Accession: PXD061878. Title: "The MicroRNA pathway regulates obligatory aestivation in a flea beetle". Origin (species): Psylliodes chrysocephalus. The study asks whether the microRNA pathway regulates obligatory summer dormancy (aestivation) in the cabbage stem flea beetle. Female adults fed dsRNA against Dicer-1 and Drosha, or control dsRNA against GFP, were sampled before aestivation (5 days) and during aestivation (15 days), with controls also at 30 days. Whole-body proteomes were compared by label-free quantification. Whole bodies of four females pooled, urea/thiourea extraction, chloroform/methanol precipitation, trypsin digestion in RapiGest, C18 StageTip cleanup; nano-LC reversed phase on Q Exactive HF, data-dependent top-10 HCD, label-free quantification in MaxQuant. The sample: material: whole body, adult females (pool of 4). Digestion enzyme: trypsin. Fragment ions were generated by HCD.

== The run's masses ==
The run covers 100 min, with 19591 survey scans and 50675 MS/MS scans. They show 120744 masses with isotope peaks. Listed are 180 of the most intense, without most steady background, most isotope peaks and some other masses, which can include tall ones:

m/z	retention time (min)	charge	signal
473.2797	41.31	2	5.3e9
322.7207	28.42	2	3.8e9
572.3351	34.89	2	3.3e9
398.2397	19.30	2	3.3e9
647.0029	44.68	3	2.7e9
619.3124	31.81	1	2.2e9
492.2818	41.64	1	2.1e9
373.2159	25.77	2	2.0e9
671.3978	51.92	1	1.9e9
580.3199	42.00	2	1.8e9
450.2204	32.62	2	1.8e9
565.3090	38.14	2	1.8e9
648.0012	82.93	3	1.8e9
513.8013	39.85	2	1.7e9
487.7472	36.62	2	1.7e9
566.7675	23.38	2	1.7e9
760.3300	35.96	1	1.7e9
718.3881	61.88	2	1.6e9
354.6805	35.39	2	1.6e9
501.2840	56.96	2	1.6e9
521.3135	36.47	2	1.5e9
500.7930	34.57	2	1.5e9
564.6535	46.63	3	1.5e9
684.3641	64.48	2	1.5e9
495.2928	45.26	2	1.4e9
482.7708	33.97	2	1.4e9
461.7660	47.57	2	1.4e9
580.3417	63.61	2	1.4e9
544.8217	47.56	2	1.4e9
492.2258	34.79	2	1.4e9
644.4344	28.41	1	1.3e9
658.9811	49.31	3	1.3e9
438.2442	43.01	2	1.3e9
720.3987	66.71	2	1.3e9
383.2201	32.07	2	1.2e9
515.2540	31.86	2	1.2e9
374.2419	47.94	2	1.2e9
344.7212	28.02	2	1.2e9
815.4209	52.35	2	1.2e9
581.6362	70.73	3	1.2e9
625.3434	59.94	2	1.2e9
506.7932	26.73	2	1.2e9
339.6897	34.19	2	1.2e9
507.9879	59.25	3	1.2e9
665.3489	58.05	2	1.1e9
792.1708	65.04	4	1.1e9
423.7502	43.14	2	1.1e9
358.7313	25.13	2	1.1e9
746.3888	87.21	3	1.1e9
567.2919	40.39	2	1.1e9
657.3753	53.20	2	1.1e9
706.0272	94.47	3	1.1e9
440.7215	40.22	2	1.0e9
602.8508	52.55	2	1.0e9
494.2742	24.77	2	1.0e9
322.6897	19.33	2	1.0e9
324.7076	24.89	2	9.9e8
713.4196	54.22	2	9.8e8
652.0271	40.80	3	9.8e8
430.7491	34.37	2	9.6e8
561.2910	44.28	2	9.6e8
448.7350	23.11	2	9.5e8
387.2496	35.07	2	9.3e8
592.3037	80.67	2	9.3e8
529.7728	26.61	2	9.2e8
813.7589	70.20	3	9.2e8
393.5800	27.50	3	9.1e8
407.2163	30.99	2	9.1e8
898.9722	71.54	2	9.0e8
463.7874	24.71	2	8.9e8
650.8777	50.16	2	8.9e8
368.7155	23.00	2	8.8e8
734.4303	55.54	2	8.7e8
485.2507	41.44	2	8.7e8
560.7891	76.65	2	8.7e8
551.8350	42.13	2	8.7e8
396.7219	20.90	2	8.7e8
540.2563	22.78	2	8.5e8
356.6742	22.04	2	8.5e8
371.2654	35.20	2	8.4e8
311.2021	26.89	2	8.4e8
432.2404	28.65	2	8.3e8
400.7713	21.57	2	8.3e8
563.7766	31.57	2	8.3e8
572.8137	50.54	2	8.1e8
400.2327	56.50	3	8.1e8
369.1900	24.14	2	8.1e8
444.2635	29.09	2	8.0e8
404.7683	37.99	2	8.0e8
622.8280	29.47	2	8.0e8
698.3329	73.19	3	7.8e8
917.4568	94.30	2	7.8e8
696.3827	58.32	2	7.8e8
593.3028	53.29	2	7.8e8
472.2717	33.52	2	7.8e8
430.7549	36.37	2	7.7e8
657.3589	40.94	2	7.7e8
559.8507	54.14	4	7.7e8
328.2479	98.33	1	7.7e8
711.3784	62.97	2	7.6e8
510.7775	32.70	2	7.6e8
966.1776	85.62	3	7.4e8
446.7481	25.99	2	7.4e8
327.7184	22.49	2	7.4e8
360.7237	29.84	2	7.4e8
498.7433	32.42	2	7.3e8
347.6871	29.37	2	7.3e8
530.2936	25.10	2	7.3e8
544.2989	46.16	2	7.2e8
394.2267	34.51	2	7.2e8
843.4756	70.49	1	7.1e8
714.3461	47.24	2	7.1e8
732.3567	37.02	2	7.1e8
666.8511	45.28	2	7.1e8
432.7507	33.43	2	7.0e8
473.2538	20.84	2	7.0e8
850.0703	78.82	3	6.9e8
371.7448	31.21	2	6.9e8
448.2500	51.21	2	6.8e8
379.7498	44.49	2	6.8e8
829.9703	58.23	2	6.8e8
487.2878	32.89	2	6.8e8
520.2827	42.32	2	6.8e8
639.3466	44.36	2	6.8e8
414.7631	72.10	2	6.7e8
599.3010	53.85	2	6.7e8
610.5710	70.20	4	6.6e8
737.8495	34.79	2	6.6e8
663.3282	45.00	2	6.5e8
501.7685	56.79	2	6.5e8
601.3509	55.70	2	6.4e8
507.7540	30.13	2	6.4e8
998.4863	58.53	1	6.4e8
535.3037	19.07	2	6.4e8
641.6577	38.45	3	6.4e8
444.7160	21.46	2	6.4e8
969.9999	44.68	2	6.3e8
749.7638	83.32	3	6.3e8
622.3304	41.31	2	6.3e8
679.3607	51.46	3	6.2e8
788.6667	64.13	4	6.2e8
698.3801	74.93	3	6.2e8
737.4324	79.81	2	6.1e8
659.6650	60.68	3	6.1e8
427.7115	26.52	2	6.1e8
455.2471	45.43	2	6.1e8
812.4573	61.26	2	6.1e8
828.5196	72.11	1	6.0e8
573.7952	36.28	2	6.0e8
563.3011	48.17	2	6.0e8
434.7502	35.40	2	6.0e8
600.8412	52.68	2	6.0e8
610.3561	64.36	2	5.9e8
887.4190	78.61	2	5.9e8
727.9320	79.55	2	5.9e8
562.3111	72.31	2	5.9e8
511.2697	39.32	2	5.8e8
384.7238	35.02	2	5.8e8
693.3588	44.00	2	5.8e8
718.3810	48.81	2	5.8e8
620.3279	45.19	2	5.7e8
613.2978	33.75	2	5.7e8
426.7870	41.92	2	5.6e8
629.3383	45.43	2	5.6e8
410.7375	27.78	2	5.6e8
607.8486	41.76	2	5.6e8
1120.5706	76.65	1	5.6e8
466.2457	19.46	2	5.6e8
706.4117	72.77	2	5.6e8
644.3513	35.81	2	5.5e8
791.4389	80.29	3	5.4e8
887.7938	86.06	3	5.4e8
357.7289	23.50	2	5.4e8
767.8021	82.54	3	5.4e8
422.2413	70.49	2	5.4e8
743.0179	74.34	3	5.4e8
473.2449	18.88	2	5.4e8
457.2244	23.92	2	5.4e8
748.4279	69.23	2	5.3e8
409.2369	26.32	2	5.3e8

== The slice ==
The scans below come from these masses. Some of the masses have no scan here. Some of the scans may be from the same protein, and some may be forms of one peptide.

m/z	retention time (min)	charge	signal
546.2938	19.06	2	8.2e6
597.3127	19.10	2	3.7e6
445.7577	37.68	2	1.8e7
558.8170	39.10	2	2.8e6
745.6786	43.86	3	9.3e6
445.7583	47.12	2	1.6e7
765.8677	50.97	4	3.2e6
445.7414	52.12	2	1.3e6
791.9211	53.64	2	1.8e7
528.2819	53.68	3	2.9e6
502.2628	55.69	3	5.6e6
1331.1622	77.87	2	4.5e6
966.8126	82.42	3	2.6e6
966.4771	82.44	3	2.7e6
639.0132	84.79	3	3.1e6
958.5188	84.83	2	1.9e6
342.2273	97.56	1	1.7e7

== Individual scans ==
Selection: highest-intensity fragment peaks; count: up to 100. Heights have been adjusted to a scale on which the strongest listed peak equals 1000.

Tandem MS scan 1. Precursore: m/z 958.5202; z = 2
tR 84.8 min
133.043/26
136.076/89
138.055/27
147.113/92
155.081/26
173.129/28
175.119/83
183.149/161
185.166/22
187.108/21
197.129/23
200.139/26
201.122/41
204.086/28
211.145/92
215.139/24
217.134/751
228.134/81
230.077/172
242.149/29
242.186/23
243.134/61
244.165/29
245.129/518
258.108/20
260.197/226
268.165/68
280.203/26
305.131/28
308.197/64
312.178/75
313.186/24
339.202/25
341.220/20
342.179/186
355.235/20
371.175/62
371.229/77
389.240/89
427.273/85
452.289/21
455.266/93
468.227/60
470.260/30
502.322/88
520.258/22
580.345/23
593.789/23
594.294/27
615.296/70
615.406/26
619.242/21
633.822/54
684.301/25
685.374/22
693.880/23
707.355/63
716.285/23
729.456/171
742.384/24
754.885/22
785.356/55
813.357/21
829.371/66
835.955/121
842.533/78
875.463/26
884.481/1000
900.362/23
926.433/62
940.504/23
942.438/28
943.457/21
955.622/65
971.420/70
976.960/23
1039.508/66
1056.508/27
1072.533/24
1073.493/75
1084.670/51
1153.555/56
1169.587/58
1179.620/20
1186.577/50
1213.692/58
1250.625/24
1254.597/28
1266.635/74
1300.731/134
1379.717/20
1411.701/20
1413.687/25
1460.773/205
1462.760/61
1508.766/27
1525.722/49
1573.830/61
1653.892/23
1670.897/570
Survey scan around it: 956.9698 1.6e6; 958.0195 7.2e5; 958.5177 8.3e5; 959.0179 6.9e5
Likeliest peptide: FPPIC[+57.0215]SEELINLLELK as its M+1 isotope
Confidence: 0.99
Source protein: B3/B4 tRNA-binding domain-containing protein (PSYICH_LOCUS12357, A0A9P0D7X6)
Fragment assignments:
147.11: y1 +K
260.20: y2 +L
389.24: y3 +E
502.32: y4 +L
615.41: y5 +L
729.46: y6 +N
842.53: y7 +I
955.62: y8 +L
1084.67: y9 +E
1213.69: y10 +E
1300.73: y11 +S
1460.77: y12 +C[+57.0215]
1573.83: y13 +I
1670.90: y14 +P
835.96: y14++
884.48: y15++ +P
245.13: b2 +FP
342.18: b3 +P
455.27: b4 +I
615.30: b5 +C[+57.0215]
1073.49: b9
1186.58: b10 +I
1413.69: b12 +NL
242.19: y2-H2O
371.23: y3-H2O
1653.89: y14-NH3
875.46: y15-H2O++
813.36: b7-H2O
1508.77: b13-H2O
217.13: a2
427.27: a4
183.15: int(PI-CO)
200.14: int(IN-CO)
211.15: int(PI)
215.14: int(EL-CO)
228.13: int(IN)
243.13: int(EL)
308.20: int(PPI)
341.22: int(LIN)
371.18: int(PIC[+57.0215])
468.23: int(PPIC[+57.0215])
470.26: int(ELIN)
684.30: int(PPIC[+57.0215]SE)
133.04: imm. C(cam)

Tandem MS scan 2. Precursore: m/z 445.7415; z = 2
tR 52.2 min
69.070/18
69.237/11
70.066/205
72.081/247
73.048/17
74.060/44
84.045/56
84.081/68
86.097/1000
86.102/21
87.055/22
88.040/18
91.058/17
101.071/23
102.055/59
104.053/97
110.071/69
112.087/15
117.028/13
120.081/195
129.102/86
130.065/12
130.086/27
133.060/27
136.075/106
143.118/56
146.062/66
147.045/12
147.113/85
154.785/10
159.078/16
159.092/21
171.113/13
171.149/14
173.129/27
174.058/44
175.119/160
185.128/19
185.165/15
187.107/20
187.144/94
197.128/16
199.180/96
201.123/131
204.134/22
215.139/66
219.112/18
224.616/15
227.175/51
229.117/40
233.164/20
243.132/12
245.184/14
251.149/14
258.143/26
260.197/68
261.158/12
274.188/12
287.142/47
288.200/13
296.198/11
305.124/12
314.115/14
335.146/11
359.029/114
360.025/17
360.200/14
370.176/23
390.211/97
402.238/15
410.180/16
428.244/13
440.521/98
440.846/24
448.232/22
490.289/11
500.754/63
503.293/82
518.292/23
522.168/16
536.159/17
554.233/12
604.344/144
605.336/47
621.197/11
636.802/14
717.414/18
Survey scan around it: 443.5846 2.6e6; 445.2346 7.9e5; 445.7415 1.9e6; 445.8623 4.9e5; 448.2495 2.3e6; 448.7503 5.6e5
Likeliest peptide: [+42.0106]-MITLSQR
Confidence: 0.99
Source protein: E2 NEDD8-conjugating enzyme (PSYICH_LOCUS4352, A0A9P0CSG8)
Fragment assignments:
175.12: y1 +R
390.21: y3 +SQ
503.29: y4 +L
604.34: y5 +T
174.06: b1 +[+42.0106]-M
287.14: b2 +I
370.18: b3-H2O
146.06: a1
74.06: imm. T
84.05: imm. Q-NH3
86.10: imm. L/I
101.07: imm. Q
104.05: imm. M
112.09: imm. R-NH3

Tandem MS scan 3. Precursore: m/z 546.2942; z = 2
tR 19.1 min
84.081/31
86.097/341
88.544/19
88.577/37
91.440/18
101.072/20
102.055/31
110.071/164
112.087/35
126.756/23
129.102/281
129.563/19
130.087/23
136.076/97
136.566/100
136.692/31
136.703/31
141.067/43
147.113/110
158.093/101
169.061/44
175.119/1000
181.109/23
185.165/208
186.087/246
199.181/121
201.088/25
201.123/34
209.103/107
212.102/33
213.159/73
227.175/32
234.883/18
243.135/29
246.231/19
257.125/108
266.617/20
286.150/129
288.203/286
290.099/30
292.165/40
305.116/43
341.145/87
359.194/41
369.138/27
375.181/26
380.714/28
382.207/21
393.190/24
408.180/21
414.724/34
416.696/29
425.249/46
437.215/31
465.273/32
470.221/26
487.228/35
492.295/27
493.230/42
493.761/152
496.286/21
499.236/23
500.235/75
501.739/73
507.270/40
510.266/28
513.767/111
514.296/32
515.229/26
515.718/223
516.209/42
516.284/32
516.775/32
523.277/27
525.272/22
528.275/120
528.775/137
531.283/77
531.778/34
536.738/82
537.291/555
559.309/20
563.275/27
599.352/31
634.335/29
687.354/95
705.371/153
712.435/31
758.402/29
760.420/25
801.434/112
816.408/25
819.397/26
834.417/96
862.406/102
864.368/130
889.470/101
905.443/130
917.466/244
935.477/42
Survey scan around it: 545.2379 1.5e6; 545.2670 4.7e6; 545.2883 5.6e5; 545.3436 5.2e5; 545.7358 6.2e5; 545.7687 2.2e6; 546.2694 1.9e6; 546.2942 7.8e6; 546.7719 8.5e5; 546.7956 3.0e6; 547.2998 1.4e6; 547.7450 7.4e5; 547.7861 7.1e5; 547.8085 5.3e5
Likeliest peptide: unassigned

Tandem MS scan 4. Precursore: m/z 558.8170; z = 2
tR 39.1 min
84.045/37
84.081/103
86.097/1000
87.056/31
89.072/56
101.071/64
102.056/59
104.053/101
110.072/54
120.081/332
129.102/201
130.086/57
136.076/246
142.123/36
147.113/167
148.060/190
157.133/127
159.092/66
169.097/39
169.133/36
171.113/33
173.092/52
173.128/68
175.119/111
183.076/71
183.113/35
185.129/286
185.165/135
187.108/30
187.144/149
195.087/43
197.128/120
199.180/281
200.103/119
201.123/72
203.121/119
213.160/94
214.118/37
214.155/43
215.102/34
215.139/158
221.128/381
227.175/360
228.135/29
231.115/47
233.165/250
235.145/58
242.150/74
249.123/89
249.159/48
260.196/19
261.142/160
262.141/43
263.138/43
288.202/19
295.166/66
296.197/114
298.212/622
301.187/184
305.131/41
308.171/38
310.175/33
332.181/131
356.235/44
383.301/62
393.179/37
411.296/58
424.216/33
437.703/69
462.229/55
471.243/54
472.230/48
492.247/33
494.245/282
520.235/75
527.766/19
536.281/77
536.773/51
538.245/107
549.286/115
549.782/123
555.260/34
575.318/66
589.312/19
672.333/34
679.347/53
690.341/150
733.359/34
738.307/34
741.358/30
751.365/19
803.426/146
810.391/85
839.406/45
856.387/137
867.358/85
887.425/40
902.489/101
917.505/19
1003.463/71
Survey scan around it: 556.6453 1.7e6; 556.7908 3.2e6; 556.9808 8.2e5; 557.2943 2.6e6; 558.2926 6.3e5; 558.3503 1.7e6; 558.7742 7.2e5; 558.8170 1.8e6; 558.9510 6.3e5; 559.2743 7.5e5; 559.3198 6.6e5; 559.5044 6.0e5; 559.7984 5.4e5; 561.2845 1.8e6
Likeliest peptide: LTVLDLSNNK
Confidence: 0.99
Source protein: B3/B4 tRNA-binding domain-containing protein (PSYICH_LOCUS12357, A0A9P0D7X6)
Fragment assignments:
147.11: y1 +K
462.23: y4 +SNN
575.32: y5 +L
690.34: y6 +D
803.43: y7 +L
902.49: y8 +V
215.14: b2 +LT
129.10: y1-H2O
130.09: y1-NH3
672.33: y6-H2O
197.13: b2-H2O
296.20: b3-H2O
187.14: a2
84.08: imm. K-NH3
86.10: imm. L/I
87.06: imm. N

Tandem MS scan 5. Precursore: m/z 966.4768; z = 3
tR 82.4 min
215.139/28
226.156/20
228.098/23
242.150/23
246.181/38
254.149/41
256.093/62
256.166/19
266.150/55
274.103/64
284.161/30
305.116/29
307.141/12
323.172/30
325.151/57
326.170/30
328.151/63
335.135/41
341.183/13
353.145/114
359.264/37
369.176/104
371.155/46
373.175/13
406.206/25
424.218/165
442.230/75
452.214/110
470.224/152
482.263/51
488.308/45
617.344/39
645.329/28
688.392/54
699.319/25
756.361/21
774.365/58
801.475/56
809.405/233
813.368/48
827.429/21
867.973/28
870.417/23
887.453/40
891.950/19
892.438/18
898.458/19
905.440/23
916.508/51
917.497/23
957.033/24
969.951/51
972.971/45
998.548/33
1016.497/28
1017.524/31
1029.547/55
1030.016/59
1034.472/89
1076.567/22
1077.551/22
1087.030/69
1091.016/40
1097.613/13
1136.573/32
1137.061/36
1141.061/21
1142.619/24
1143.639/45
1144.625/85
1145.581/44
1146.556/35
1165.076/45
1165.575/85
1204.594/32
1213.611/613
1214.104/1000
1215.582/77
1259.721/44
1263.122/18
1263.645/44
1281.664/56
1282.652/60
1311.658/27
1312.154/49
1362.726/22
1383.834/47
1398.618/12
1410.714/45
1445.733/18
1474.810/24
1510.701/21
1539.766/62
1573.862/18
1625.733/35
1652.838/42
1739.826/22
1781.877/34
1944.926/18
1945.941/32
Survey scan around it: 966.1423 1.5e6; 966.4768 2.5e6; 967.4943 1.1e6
Likeliest peptide: EGSPVPGVDLYEIEEHDIDIAEELVK as its M+2 isotope
Confidence: 0.99
Source protein: Tudor domain-containing protein (PSYICH_LOCUS9944, A0A9P0GGM2)
Fragment assignments:
246.18: y2 +VK
359.26: y3 +L
488.31: y4 +E
617.34: y5 +E
688.39: y6 +A
801.48: y7 +I
916.51: y8 +D
1144.63: y10 +DI
1281.66: y11 +H
1410.71: y12 +E
1539.77: y13 +E
1652.84: y14 +I
1781.88: y15 +E
1944.93: y16 +Y
972.97: y16++
1087.03: y18++ +DL
1136.57: y19++ +V
1165.08: y20++ +G
1213.61: y21++ +P
1263.12: y22++ +V
1311.66: y23++ +P
274.10: b3 +EGS
371.16: b4 +P
470.22: b5 +V
1263.65: y11-H2O
1204.59: y21-H2O++
256.09: b3-H2O
353.15: b4-H2O
452.21: b5-H2O
442.23: a5
254.15: int(VPG)
266.15: int(SPV-H2O)
284.16: int(SPV)
341.18: int(GSPV)
369.18: int(PGVD)
482.26: int(PGVDL)
1165.58: y20++ isotope
1214.10: y21++ isotope
1312.15: y23++ isotope
1945.94: y16 isotope

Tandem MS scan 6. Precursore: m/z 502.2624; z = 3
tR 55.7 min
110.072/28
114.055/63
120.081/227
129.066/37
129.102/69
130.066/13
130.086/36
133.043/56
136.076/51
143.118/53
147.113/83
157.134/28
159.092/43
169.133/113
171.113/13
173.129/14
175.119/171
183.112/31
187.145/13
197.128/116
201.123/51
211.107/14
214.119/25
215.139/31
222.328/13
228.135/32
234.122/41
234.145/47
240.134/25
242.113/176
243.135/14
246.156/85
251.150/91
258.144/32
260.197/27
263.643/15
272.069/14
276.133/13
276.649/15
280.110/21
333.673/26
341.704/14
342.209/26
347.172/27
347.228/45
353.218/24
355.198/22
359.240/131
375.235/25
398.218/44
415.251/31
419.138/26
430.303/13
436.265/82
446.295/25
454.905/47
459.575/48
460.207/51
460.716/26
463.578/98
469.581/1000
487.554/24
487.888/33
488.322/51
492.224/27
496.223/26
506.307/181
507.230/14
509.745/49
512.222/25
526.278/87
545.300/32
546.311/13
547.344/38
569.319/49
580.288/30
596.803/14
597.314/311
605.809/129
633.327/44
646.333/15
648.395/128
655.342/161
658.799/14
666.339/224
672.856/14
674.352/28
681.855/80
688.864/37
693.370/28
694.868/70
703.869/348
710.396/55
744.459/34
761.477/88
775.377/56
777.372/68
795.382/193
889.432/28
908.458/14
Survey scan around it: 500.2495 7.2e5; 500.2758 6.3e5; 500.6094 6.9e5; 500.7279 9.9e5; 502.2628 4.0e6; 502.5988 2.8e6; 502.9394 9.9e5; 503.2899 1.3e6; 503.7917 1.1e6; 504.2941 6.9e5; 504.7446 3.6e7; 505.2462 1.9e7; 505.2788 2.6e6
Likeliest peptide: LHFQAIEC[+57.0215]FLAR
Confidence: 0.99
Source protein: Tudor domain-containing protein (PSYICH_LOCUS9944, A0A9P0GGM2)
Fragment assignments:
175.12: y1 +R
246.16: y2 +A
359.24: y3 +L
506.31: y4 +F
666.34: y5 +C[+57.0215]
333.67: y5++
795.38: y6 +E
908.46: y7 +I
251.15: b2 +LH
398.22: b3 +F
526.28: b4 +Q
263.64: b4++
597.31: b5 +A
710.40: b6 +I
777.37: y6-H2O
580.29: b5-NH3
693.37: b6-NH3
569.32: a5
347.17: int(FQA)
492.22: int(C[+57.0215]FLA)
110.07: imm. H
120.08: imm. F
133.04: imm. C(cam)

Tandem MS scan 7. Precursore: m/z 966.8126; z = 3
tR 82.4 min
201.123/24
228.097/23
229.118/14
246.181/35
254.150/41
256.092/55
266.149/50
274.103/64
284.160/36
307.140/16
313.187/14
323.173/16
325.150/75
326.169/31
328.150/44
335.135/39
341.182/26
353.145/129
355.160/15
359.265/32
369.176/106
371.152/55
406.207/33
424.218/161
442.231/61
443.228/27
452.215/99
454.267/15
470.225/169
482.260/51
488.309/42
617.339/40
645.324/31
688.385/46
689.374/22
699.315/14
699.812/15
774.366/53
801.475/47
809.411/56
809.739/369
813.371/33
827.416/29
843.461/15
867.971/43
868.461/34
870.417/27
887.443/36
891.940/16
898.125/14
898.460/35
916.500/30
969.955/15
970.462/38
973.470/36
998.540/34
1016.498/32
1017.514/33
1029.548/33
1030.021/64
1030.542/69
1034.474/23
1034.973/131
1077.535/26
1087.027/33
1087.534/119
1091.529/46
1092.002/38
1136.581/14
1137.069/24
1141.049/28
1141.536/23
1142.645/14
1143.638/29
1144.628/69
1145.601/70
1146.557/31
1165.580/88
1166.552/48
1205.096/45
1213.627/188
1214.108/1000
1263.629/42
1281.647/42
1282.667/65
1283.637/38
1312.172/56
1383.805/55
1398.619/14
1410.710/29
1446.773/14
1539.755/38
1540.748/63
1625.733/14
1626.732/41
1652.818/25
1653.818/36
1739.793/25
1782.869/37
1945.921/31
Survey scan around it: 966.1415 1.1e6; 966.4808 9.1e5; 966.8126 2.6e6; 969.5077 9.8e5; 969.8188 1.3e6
Likeliest peptide: EGSPVPGVDLYEIEEHDIDIAEELVK as its M+3 isotope
Confidence: 0.99
Source protein: Tudor domain-containing protein (PSYICH_LOCUS9944, A0A9P0GGM2)
Fragment assignments:
246.18: y2 +VK
359.27: y3 +L
488.31: y4 +E
617.34: y5 +E
688.39: y6 +A
801.48: y7 +I
916.50: y8 +D
1144.63: y10 +DI
1281.65: y11 +H
1410.71: y12 +E
1539.76: y13 +E
1652.82: y14 +I
1087.03: y18++
1136.58: y19++ +V
274.10: b3 +EGS
371.15: b4 +P
470.23: b5 +V
1205.10: y21-NH3++
256.09: b3-H2O
353.15: b4-H2O
452.22: b5-H2O
442.23: a5
1087.53: y18++ isotope
1540.75: y13 isotope
1653.82: y14 isotope

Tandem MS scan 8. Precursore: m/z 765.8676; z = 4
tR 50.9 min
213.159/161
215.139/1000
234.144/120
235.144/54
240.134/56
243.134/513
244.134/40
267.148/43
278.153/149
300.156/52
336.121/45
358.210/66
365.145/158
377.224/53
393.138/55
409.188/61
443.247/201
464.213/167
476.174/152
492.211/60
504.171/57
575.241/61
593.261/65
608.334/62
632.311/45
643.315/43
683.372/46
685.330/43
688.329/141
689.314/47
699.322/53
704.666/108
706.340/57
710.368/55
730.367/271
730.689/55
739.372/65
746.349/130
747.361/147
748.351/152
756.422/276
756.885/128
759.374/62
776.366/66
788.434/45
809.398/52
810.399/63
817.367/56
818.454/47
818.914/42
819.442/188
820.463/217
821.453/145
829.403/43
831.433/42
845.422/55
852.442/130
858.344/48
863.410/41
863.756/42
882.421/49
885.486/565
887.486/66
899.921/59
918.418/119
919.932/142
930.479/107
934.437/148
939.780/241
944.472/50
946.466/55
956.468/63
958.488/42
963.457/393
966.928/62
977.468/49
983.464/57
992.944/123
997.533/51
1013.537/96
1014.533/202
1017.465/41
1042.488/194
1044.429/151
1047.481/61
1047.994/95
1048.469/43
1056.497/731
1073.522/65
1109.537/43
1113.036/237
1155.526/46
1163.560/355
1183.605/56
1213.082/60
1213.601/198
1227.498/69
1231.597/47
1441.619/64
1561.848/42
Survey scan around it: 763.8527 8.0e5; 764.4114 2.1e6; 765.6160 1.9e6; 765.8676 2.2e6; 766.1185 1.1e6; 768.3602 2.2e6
Likeliest peptide: LEGN[+0.9840]GYVTIWSSDQNKDHEPPSNLVMK as its M+1 isotope
Confidence: 0.90
Source protein: Lamin (PSYICH_LOCUS3194, A0A9P0CK42)
Fragment assignments:
278.15: y2 +MK
377.22: y3 +V
788.43: y7
885.49: y8 +P
443.25: y8++
1014.53: y9 +E
818.91: y14++
919.93: y16++ +SD
963.46: y17++ +S
1056.50: y18++ +W
704.67: y18+++
1113.04: y19++ +I
1163.56: y20++ +T
1213.08: y21++ +V
863.41: y22+++ +Y
882.42: y23+++ +G
939.78: y25+++ +GN[+0.9840]
243.13: b2 +LE
300.16: b3 +G
810.40: y14-NH3++
1047.48: y18-H2O++
1047.99: y18-NH3++
817.37: b8-H2O
215.14: a2
213.16: int(LV)
336.12: int(N[+0.9840]GY)
393.14: int(GN[+0.9840]GY)

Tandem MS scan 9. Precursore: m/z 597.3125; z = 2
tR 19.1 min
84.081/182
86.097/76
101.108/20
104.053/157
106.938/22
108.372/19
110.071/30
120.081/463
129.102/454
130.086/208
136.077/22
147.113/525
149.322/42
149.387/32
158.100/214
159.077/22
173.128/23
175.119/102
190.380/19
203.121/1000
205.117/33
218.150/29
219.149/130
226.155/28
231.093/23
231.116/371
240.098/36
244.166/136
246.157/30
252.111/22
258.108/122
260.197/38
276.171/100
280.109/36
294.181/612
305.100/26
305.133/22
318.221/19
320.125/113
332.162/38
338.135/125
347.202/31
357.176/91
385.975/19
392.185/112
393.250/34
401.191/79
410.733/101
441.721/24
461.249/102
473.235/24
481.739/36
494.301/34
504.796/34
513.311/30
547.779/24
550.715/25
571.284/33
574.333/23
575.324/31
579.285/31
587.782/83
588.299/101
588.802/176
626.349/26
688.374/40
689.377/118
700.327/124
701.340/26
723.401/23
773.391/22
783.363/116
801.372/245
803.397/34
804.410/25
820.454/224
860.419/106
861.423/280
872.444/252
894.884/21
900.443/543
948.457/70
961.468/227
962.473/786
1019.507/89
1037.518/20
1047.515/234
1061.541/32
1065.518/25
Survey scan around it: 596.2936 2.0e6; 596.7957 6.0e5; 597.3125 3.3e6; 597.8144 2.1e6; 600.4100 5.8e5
Likeliest peptide: RVGEEETVFK
Confidence: 0.99
Source protein: Lamin (PSYICH_LOCUS3194, A0A9P0CK42)
Fragment assignments:
147.11: y1 +K
294.18: y2 +F
393.25: y3 +V
494.30: y4 +T
1037.52: y9
571.28: b5
700.33: b6 +E
801.37: b7 +T
401.19: b7++
900.44: b8 +V
1047.52: b9 +F
129.10: y1-H2O
130.09: y1-NH3
276.17: y2-H2O
1019.51: y9-H2O
783.36: b7-H2O
392.19: b7-H2O++
441.72: b8-H2O++
872.44: a8
588.80: parent-NH3++
84.08: imm. K-NH3
101.11: imm. K
120.08: imm. F

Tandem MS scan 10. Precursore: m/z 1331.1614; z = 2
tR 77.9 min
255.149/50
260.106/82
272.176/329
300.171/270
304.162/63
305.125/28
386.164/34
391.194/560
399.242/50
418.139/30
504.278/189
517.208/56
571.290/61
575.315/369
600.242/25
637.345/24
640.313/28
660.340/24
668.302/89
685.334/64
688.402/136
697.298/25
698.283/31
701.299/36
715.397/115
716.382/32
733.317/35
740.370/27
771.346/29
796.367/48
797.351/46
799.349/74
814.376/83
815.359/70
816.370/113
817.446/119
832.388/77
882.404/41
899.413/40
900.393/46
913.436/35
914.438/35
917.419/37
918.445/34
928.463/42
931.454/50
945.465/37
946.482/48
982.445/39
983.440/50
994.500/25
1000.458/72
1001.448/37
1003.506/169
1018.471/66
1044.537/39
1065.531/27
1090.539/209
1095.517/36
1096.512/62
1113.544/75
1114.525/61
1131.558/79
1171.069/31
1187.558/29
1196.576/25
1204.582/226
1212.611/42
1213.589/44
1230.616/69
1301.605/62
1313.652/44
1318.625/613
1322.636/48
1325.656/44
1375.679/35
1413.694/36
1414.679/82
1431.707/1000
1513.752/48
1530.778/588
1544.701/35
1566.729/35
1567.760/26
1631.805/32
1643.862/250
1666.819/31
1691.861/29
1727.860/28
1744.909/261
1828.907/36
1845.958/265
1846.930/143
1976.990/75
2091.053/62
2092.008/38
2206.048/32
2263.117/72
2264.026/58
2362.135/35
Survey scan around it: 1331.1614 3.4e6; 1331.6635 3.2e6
Likeliest peptide: WIVGDNMTTLVLNNSGEEIAISER
Confidence: 0.99
Source protein: Lamin (PSYICH_LOCUS3194, A0A9P0CK42)
Fragment assignments:
304.16: y2 +ER
391.19: y3 +S
504.28: y4 +I
575.32: y5 +A
688.40: y6 +I
817.45: y7 +E
946.48: y8 +E
1003.51: y9 +G
1090.54: y10 +S
1204.58: y11 +N
1318.63: y12 +N
1431.71: y13 +L
1530.78: y14 +V
1643.86: y15 +L
1744.91: y16 +T
1845.96: y17 +T
1976.99: y18 +M
2091.05: y19 +N
2206.05: y20 +D
2362.14: y22 +VG
300.17: b2 +WI
399.24: b3 +V
571.29: b5 +GD
685.33: b6 +N
816.37: b7 +M
917.42: b8 +T
1018.47: b9 +T
1131.56: b10 +L
1230.62: b11 +V
928.46: y8-H2O
1187.56: y11-NH3
1301.61: y12-NH3
1413.69: y13-H2O
1414.68: y13-NH3
1513.75: y14-NH3
668.30: b6-NH3
799.35: b7-NH3
899.41: b8-H2O
900.39: b8-NH3
1000.46: b9-H2O
1001.45: b9-NH3
1113.54: b10-H2O
1114.53: b10-NH3
1212.61: b11-H2O
1213.59: b11-NH3
272.18: a2
1322.64: parent-NH3++
386.16: int(VGDN)
418.14: int(GDNM)

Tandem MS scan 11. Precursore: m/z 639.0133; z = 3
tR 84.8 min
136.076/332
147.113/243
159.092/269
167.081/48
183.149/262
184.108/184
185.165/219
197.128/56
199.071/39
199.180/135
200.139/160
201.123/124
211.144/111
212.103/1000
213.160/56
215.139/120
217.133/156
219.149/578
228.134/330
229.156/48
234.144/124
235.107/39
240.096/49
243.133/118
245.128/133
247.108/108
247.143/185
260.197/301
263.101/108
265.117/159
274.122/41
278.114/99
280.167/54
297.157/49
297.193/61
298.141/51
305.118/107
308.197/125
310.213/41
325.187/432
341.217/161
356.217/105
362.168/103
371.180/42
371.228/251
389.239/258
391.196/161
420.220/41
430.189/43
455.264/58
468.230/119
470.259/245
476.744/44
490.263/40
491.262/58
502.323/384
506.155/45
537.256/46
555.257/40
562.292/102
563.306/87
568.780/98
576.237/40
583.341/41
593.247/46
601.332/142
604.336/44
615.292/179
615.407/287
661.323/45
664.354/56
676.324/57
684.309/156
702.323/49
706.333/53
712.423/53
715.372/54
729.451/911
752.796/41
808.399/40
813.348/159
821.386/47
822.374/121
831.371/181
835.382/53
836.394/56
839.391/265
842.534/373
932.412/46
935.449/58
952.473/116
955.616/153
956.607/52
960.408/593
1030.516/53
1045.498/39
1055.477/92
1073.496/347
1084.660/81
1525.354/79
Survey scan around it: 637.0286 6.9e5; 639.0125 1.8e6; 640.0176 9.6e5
Likeliest peptide: FPPIC[+57.0215]SEELINLLELK
Confidence: 0.95
Source protein: B3/B4 tRNA-binding domain-containing protein (PSYICH_LOCUS12357, A0A9P0D7X6)
Fragment assignments:
147.11: y1 +K
260.20: y2 +L
389.24: y3 +E
502.32: y4 +L
615.41: y5 +L
729.45: y6 +N
842.53: y7 +I
955.62: y8 +L
1084.66: y9 +E
245.13: b2 +FP
455.26: b4 +PI
615.29: b5 +C[+57.0215]
702.32: b6 +S
831.37: b7 +E
960.41: b8 +E
1073.50: b9 +L
371.23: y3-H2O
712.42: y6-NH3
1055.48: b9-H2O
217.13: a2
932.41: a8
1045.50: a9
308.20: int(PPI)
341.22: int(LIN)
356.22: int(ELI)
468.23: int(PPIC[+57.0215])
470.26: int(ELIN)
506.16: int(C[+57.0215]SEE)
555.26: int(PPIC[+57.0215]S)

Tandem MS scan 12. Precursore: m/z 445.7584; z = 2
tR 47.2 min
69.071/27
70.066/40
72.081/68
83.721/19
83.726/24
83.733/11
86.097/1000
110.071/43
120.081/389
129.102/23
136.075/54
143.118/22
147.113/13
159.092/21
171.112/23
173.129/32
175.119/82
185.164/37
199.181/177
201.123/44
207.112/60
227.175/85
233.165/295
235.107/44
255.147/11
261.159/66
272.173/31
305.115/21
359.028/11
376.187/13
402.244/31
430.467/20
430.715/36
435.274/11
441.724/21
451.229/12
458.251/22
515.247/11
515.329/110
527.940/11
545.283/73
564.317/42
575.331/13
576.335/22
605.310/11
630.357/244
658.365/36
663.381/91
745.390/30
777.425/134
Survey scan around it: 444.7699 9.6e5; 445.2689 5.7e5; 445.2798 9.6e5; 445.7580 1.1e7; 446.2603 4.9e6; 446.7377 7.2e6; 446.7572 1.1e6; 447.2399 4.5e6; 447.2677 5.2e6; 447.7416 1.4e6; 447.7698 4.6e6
Likeliest peptide: IFDLNIR
Confidence: 0.45
Lower-ranked matches: something unlisted, 0.55
Source protein: 5-oxoprolinase (PSYICH_LOCUS11104, A0A9P0D7I7), if the peptide is right
Fragment assignments:
175.12: y1 +R
402.24: y3 +NI
515.33: y4 +L
630.36: y5 +D
777.43: y6 +F
261.16: b2 +IF
376.19: b3 +D
233.17: a2
86.10: imm. L/I
120.08: imm. F

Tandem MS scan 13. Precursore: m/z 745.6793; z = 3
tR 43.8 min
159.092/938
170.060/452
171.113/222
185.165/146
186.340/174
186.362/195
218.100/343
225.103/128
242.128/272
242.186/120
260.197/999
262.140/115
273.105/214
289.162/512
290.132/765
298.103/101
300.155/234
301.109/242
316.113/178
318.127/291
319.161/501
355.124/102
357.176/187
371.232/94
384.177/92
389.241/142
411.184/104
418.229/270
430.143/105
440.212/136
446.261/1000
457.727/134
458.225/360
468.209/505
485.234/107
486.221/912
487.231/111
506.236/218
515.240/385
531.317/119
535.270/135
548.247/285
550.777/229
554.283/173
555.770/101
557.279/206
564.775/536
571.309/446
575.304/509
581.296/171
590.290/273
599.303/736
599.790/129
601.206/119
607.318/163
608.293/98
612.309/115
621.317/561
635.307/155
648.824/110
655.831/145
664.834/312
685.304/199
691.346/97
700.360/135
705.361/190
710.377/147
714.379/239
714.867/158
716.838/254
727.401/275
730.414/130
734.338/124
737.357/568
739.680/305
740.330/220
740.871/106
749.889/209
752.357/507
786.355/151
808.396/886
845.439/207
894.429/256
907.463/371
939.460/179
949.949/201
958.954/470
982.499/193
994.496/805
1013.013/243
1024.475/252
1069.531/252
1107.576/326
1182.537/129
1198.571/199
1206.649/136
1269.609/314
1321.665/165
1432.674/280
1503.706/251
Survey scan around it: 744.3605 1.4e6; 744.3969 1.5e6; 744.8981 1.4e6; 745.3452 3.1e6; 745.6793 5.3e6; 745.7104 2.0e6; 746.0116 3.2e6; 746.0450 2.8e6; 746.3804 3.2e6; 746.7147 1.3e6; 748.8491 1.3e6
Likeliest peptide: unknown

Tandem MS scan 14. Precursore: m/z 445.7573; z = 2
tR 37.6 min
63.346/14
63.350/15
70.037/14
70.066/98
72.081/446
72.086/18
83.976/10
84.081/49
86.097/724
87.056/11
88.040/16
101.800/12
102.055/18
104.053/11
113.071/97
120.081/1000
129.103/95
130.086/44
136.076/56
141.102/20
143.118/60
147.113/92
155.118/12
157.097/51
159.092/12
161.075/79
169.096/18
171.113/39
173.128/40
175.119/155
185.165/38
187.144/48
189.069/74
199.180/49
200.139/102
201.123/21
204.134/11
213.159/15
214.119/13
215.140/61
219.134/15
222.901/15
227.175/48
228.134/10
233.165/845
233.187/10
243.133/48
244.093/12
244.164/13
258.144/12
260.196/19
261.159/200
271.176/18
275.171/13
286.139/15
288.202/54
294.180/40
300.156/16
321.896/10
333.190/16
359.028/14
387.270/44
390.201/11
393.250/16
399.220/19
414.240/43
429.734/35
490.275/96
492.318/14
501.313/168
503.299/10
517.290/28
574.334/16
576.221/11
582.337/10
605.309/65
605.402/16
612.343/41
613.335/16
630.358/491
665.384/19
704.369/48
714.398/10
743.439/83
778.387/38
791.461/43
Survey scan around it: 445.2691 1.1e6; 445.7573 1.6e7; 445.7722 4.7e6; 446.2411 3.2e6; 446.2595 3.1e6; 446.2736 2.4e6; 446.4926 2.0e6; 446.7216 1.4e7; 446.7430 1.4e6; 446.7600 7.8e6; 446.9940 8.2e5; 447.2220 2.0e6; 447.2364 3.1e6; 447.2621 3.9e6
Likeliest peptide: FIQLQNK
Confidence: 0.30
Lower-ranked matches: something unlisted, 0.70
Source protein: B3/B4 tRNA-binding domain-containing protein (PSYICH_LOCUS12357, A0A9P0D7X6), if the peptide is right
Fragment assignments:
147.11: y1 +K
743.44: y6
261.16: b2 +FI
630.36: b5 +QLQ
129.10: y1-H2O
130.09: y1-NH3
612.34: b5-H2O
613.34: b5-NH3
233.17: a2
84.08: imm. K-NH3
86.10: imm. L/I
87.06: imm. N
120.08: imm. F

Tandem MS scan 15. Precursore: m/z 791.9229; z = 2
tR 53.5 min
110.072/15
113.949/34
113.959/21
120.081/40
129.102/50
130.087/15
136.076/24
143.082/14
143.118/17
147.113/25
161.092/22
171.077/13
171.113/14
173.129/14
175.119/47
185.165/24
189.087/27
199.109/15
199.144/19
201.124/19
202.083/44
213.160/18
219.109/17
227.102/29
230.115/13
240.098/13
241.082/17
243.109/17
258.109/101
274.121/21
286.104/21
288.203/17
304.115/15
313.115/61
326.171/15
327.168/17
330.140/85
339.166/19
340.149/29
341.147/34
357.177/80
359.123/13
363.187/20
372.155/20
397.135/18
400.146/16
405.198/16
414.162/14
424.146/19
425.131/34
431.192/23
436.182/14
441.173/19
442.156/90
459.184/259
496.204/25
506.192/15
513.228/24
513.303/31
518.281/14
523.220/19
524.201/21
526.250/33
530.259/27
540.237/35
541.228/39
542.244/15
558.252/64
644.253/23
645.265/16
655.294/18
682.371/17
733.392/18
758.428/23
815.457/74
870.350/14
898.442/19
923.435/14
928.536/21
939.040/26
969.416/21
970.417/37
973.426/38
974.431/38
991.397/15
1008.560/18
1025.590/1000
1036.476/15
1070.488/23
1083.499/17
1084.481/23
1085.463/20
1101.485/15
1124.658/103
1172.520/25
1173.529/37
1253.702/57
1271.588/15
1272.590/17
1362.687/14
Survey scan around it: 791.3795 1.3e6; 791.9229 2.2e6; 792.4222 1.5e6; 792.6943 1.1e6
Likeliest peptide: SNQEVPLGGWQVIR
Confidence: 0.99
Source protein: Lamin (PSYICH_LOCUS3194, A0A9P0CK42)
Fragment assignments:
175.12: y1 +R
288.20: y2 +I
758.43: y6
815.46: y7 +G
928.54: y8 +L
1025.59: y9 +P
513.30: y9++
1124.66: y10 +V
1253.70: y11 +E
202.08: b2 +SN
330.14: b3 +Q
459.18: b4 +E
558.25: b5 +V
1008.56: y9-NH3
682.37: y12-H2O++
313.12: b3-NH3
441.17: b4-H2O
442.16: b4-NH3
540.24: b5-H2O
541.23: b5-NH3
431.19: a4
530.26: a5
143.12: int(LG-CO)
171.11: int(LG)
185.17: int(VI-CO)
213.16: int(VI)
230.12: int(QE-CO)
240.10: int(QE-H2O)
243.11: int(NQ)
258.11: int(QE)
326.17: int(EVP)
339.17: int(QEV-H2O)
357.18: int(QEV)

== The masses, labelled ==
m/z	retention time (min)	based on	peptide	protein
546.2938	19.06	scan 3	unlabelled	-
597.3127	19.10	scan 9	RVGEEETVFK	Lamin (A0A9P0CK42)
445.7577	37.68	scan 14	FIQLQNK (only a guess)	B3/B4 tRNA-binding domain-containing protein (A0A9P0D7X6), if the peptide is right
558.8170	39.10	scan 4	LTVLDLSNNK	B3/B4 tRNA-binding domain-containing protein (A0A9P0D7X6)
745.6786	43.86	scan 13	unlabelled	-
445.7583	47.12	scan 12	IFDLNIR (only a guess)	5-oxoprolinase (A0A9P0D7I7), if the peptide is right
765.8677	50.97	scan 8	LEGN[+0.9840]GYVTIWSSDQNKDHEPPSNLVMK as its M+1 isotope	Lamin (A0A9P0CK42)
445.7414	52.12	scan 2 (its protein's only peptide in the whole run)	[+42.0106]-MITLSQR	E2 NEDD8-conjugating enzyme (A0A9P0CSG8) (rests on one peptide)
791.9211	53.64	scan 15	SNQEVPLGGWQVIR	Lamin (A0A9P0CK42)
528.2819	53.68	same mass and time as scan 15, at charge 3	SNQEVPLGGWQVIR	Lamin (A0A9P0CK42)
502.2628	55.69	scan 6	LHFQAIEC[+57.0215]FLAR	Tudor domain-containing protein (A0A9P0GGM2)
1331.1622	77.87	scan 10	WIVGDNMTTLVLNNSGEEIAISER	Lamin (A0A9P0CK42)
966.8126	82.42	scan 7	EGSPVPGVDLYEIEEHDIDIAEELVK as its M+3 isotope	Tudor domain-containing protein (A0A9P0GGM2)
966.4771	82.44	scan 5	EGSPVPGVDLYEIEEHDIDIAEELVK as its M+2 isotope	Tudor domain-containing protein (A0A9P0GGM2)
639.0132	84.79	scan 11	FPPIC[+57.0215]SEELINLLELK	B3/B4 tRNA-binding domain-containing protein (A0A9P0D7X6)
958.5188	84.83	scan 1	FPPIC[+57.0215]SEELINLLELK as its M+1 isotope	B3/B4 tRNA-binding domain-containing protein (A0A9P0D7X6)
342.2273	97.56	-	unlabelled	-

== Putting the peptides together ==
- Scans 1, 4 and 11: 2 peptides of B3/B4 tRNA-binding domain-containing protein (PSYICH_LOCUS12357, A0A9P0D7X6). These scans cover residues 132-141 and 145-160 of its 512 residues. Scan 14 may belong here too.
- Scans 5, 6 and 7: 2 peptides of Tudor domain-containing protein (PSYICH_LOCUS9944, A0A9P0GGM2). These scans cover residues 353-364 and 410-435 of its 465 residues.
- Scans 8, 9, 10 and 15: 4 peptides of Lamin (PSYICH_LOCUS3194, A0A9P0CK42). These scans cover residues 461-484, 491-517 and 521-544 of its 584 residues.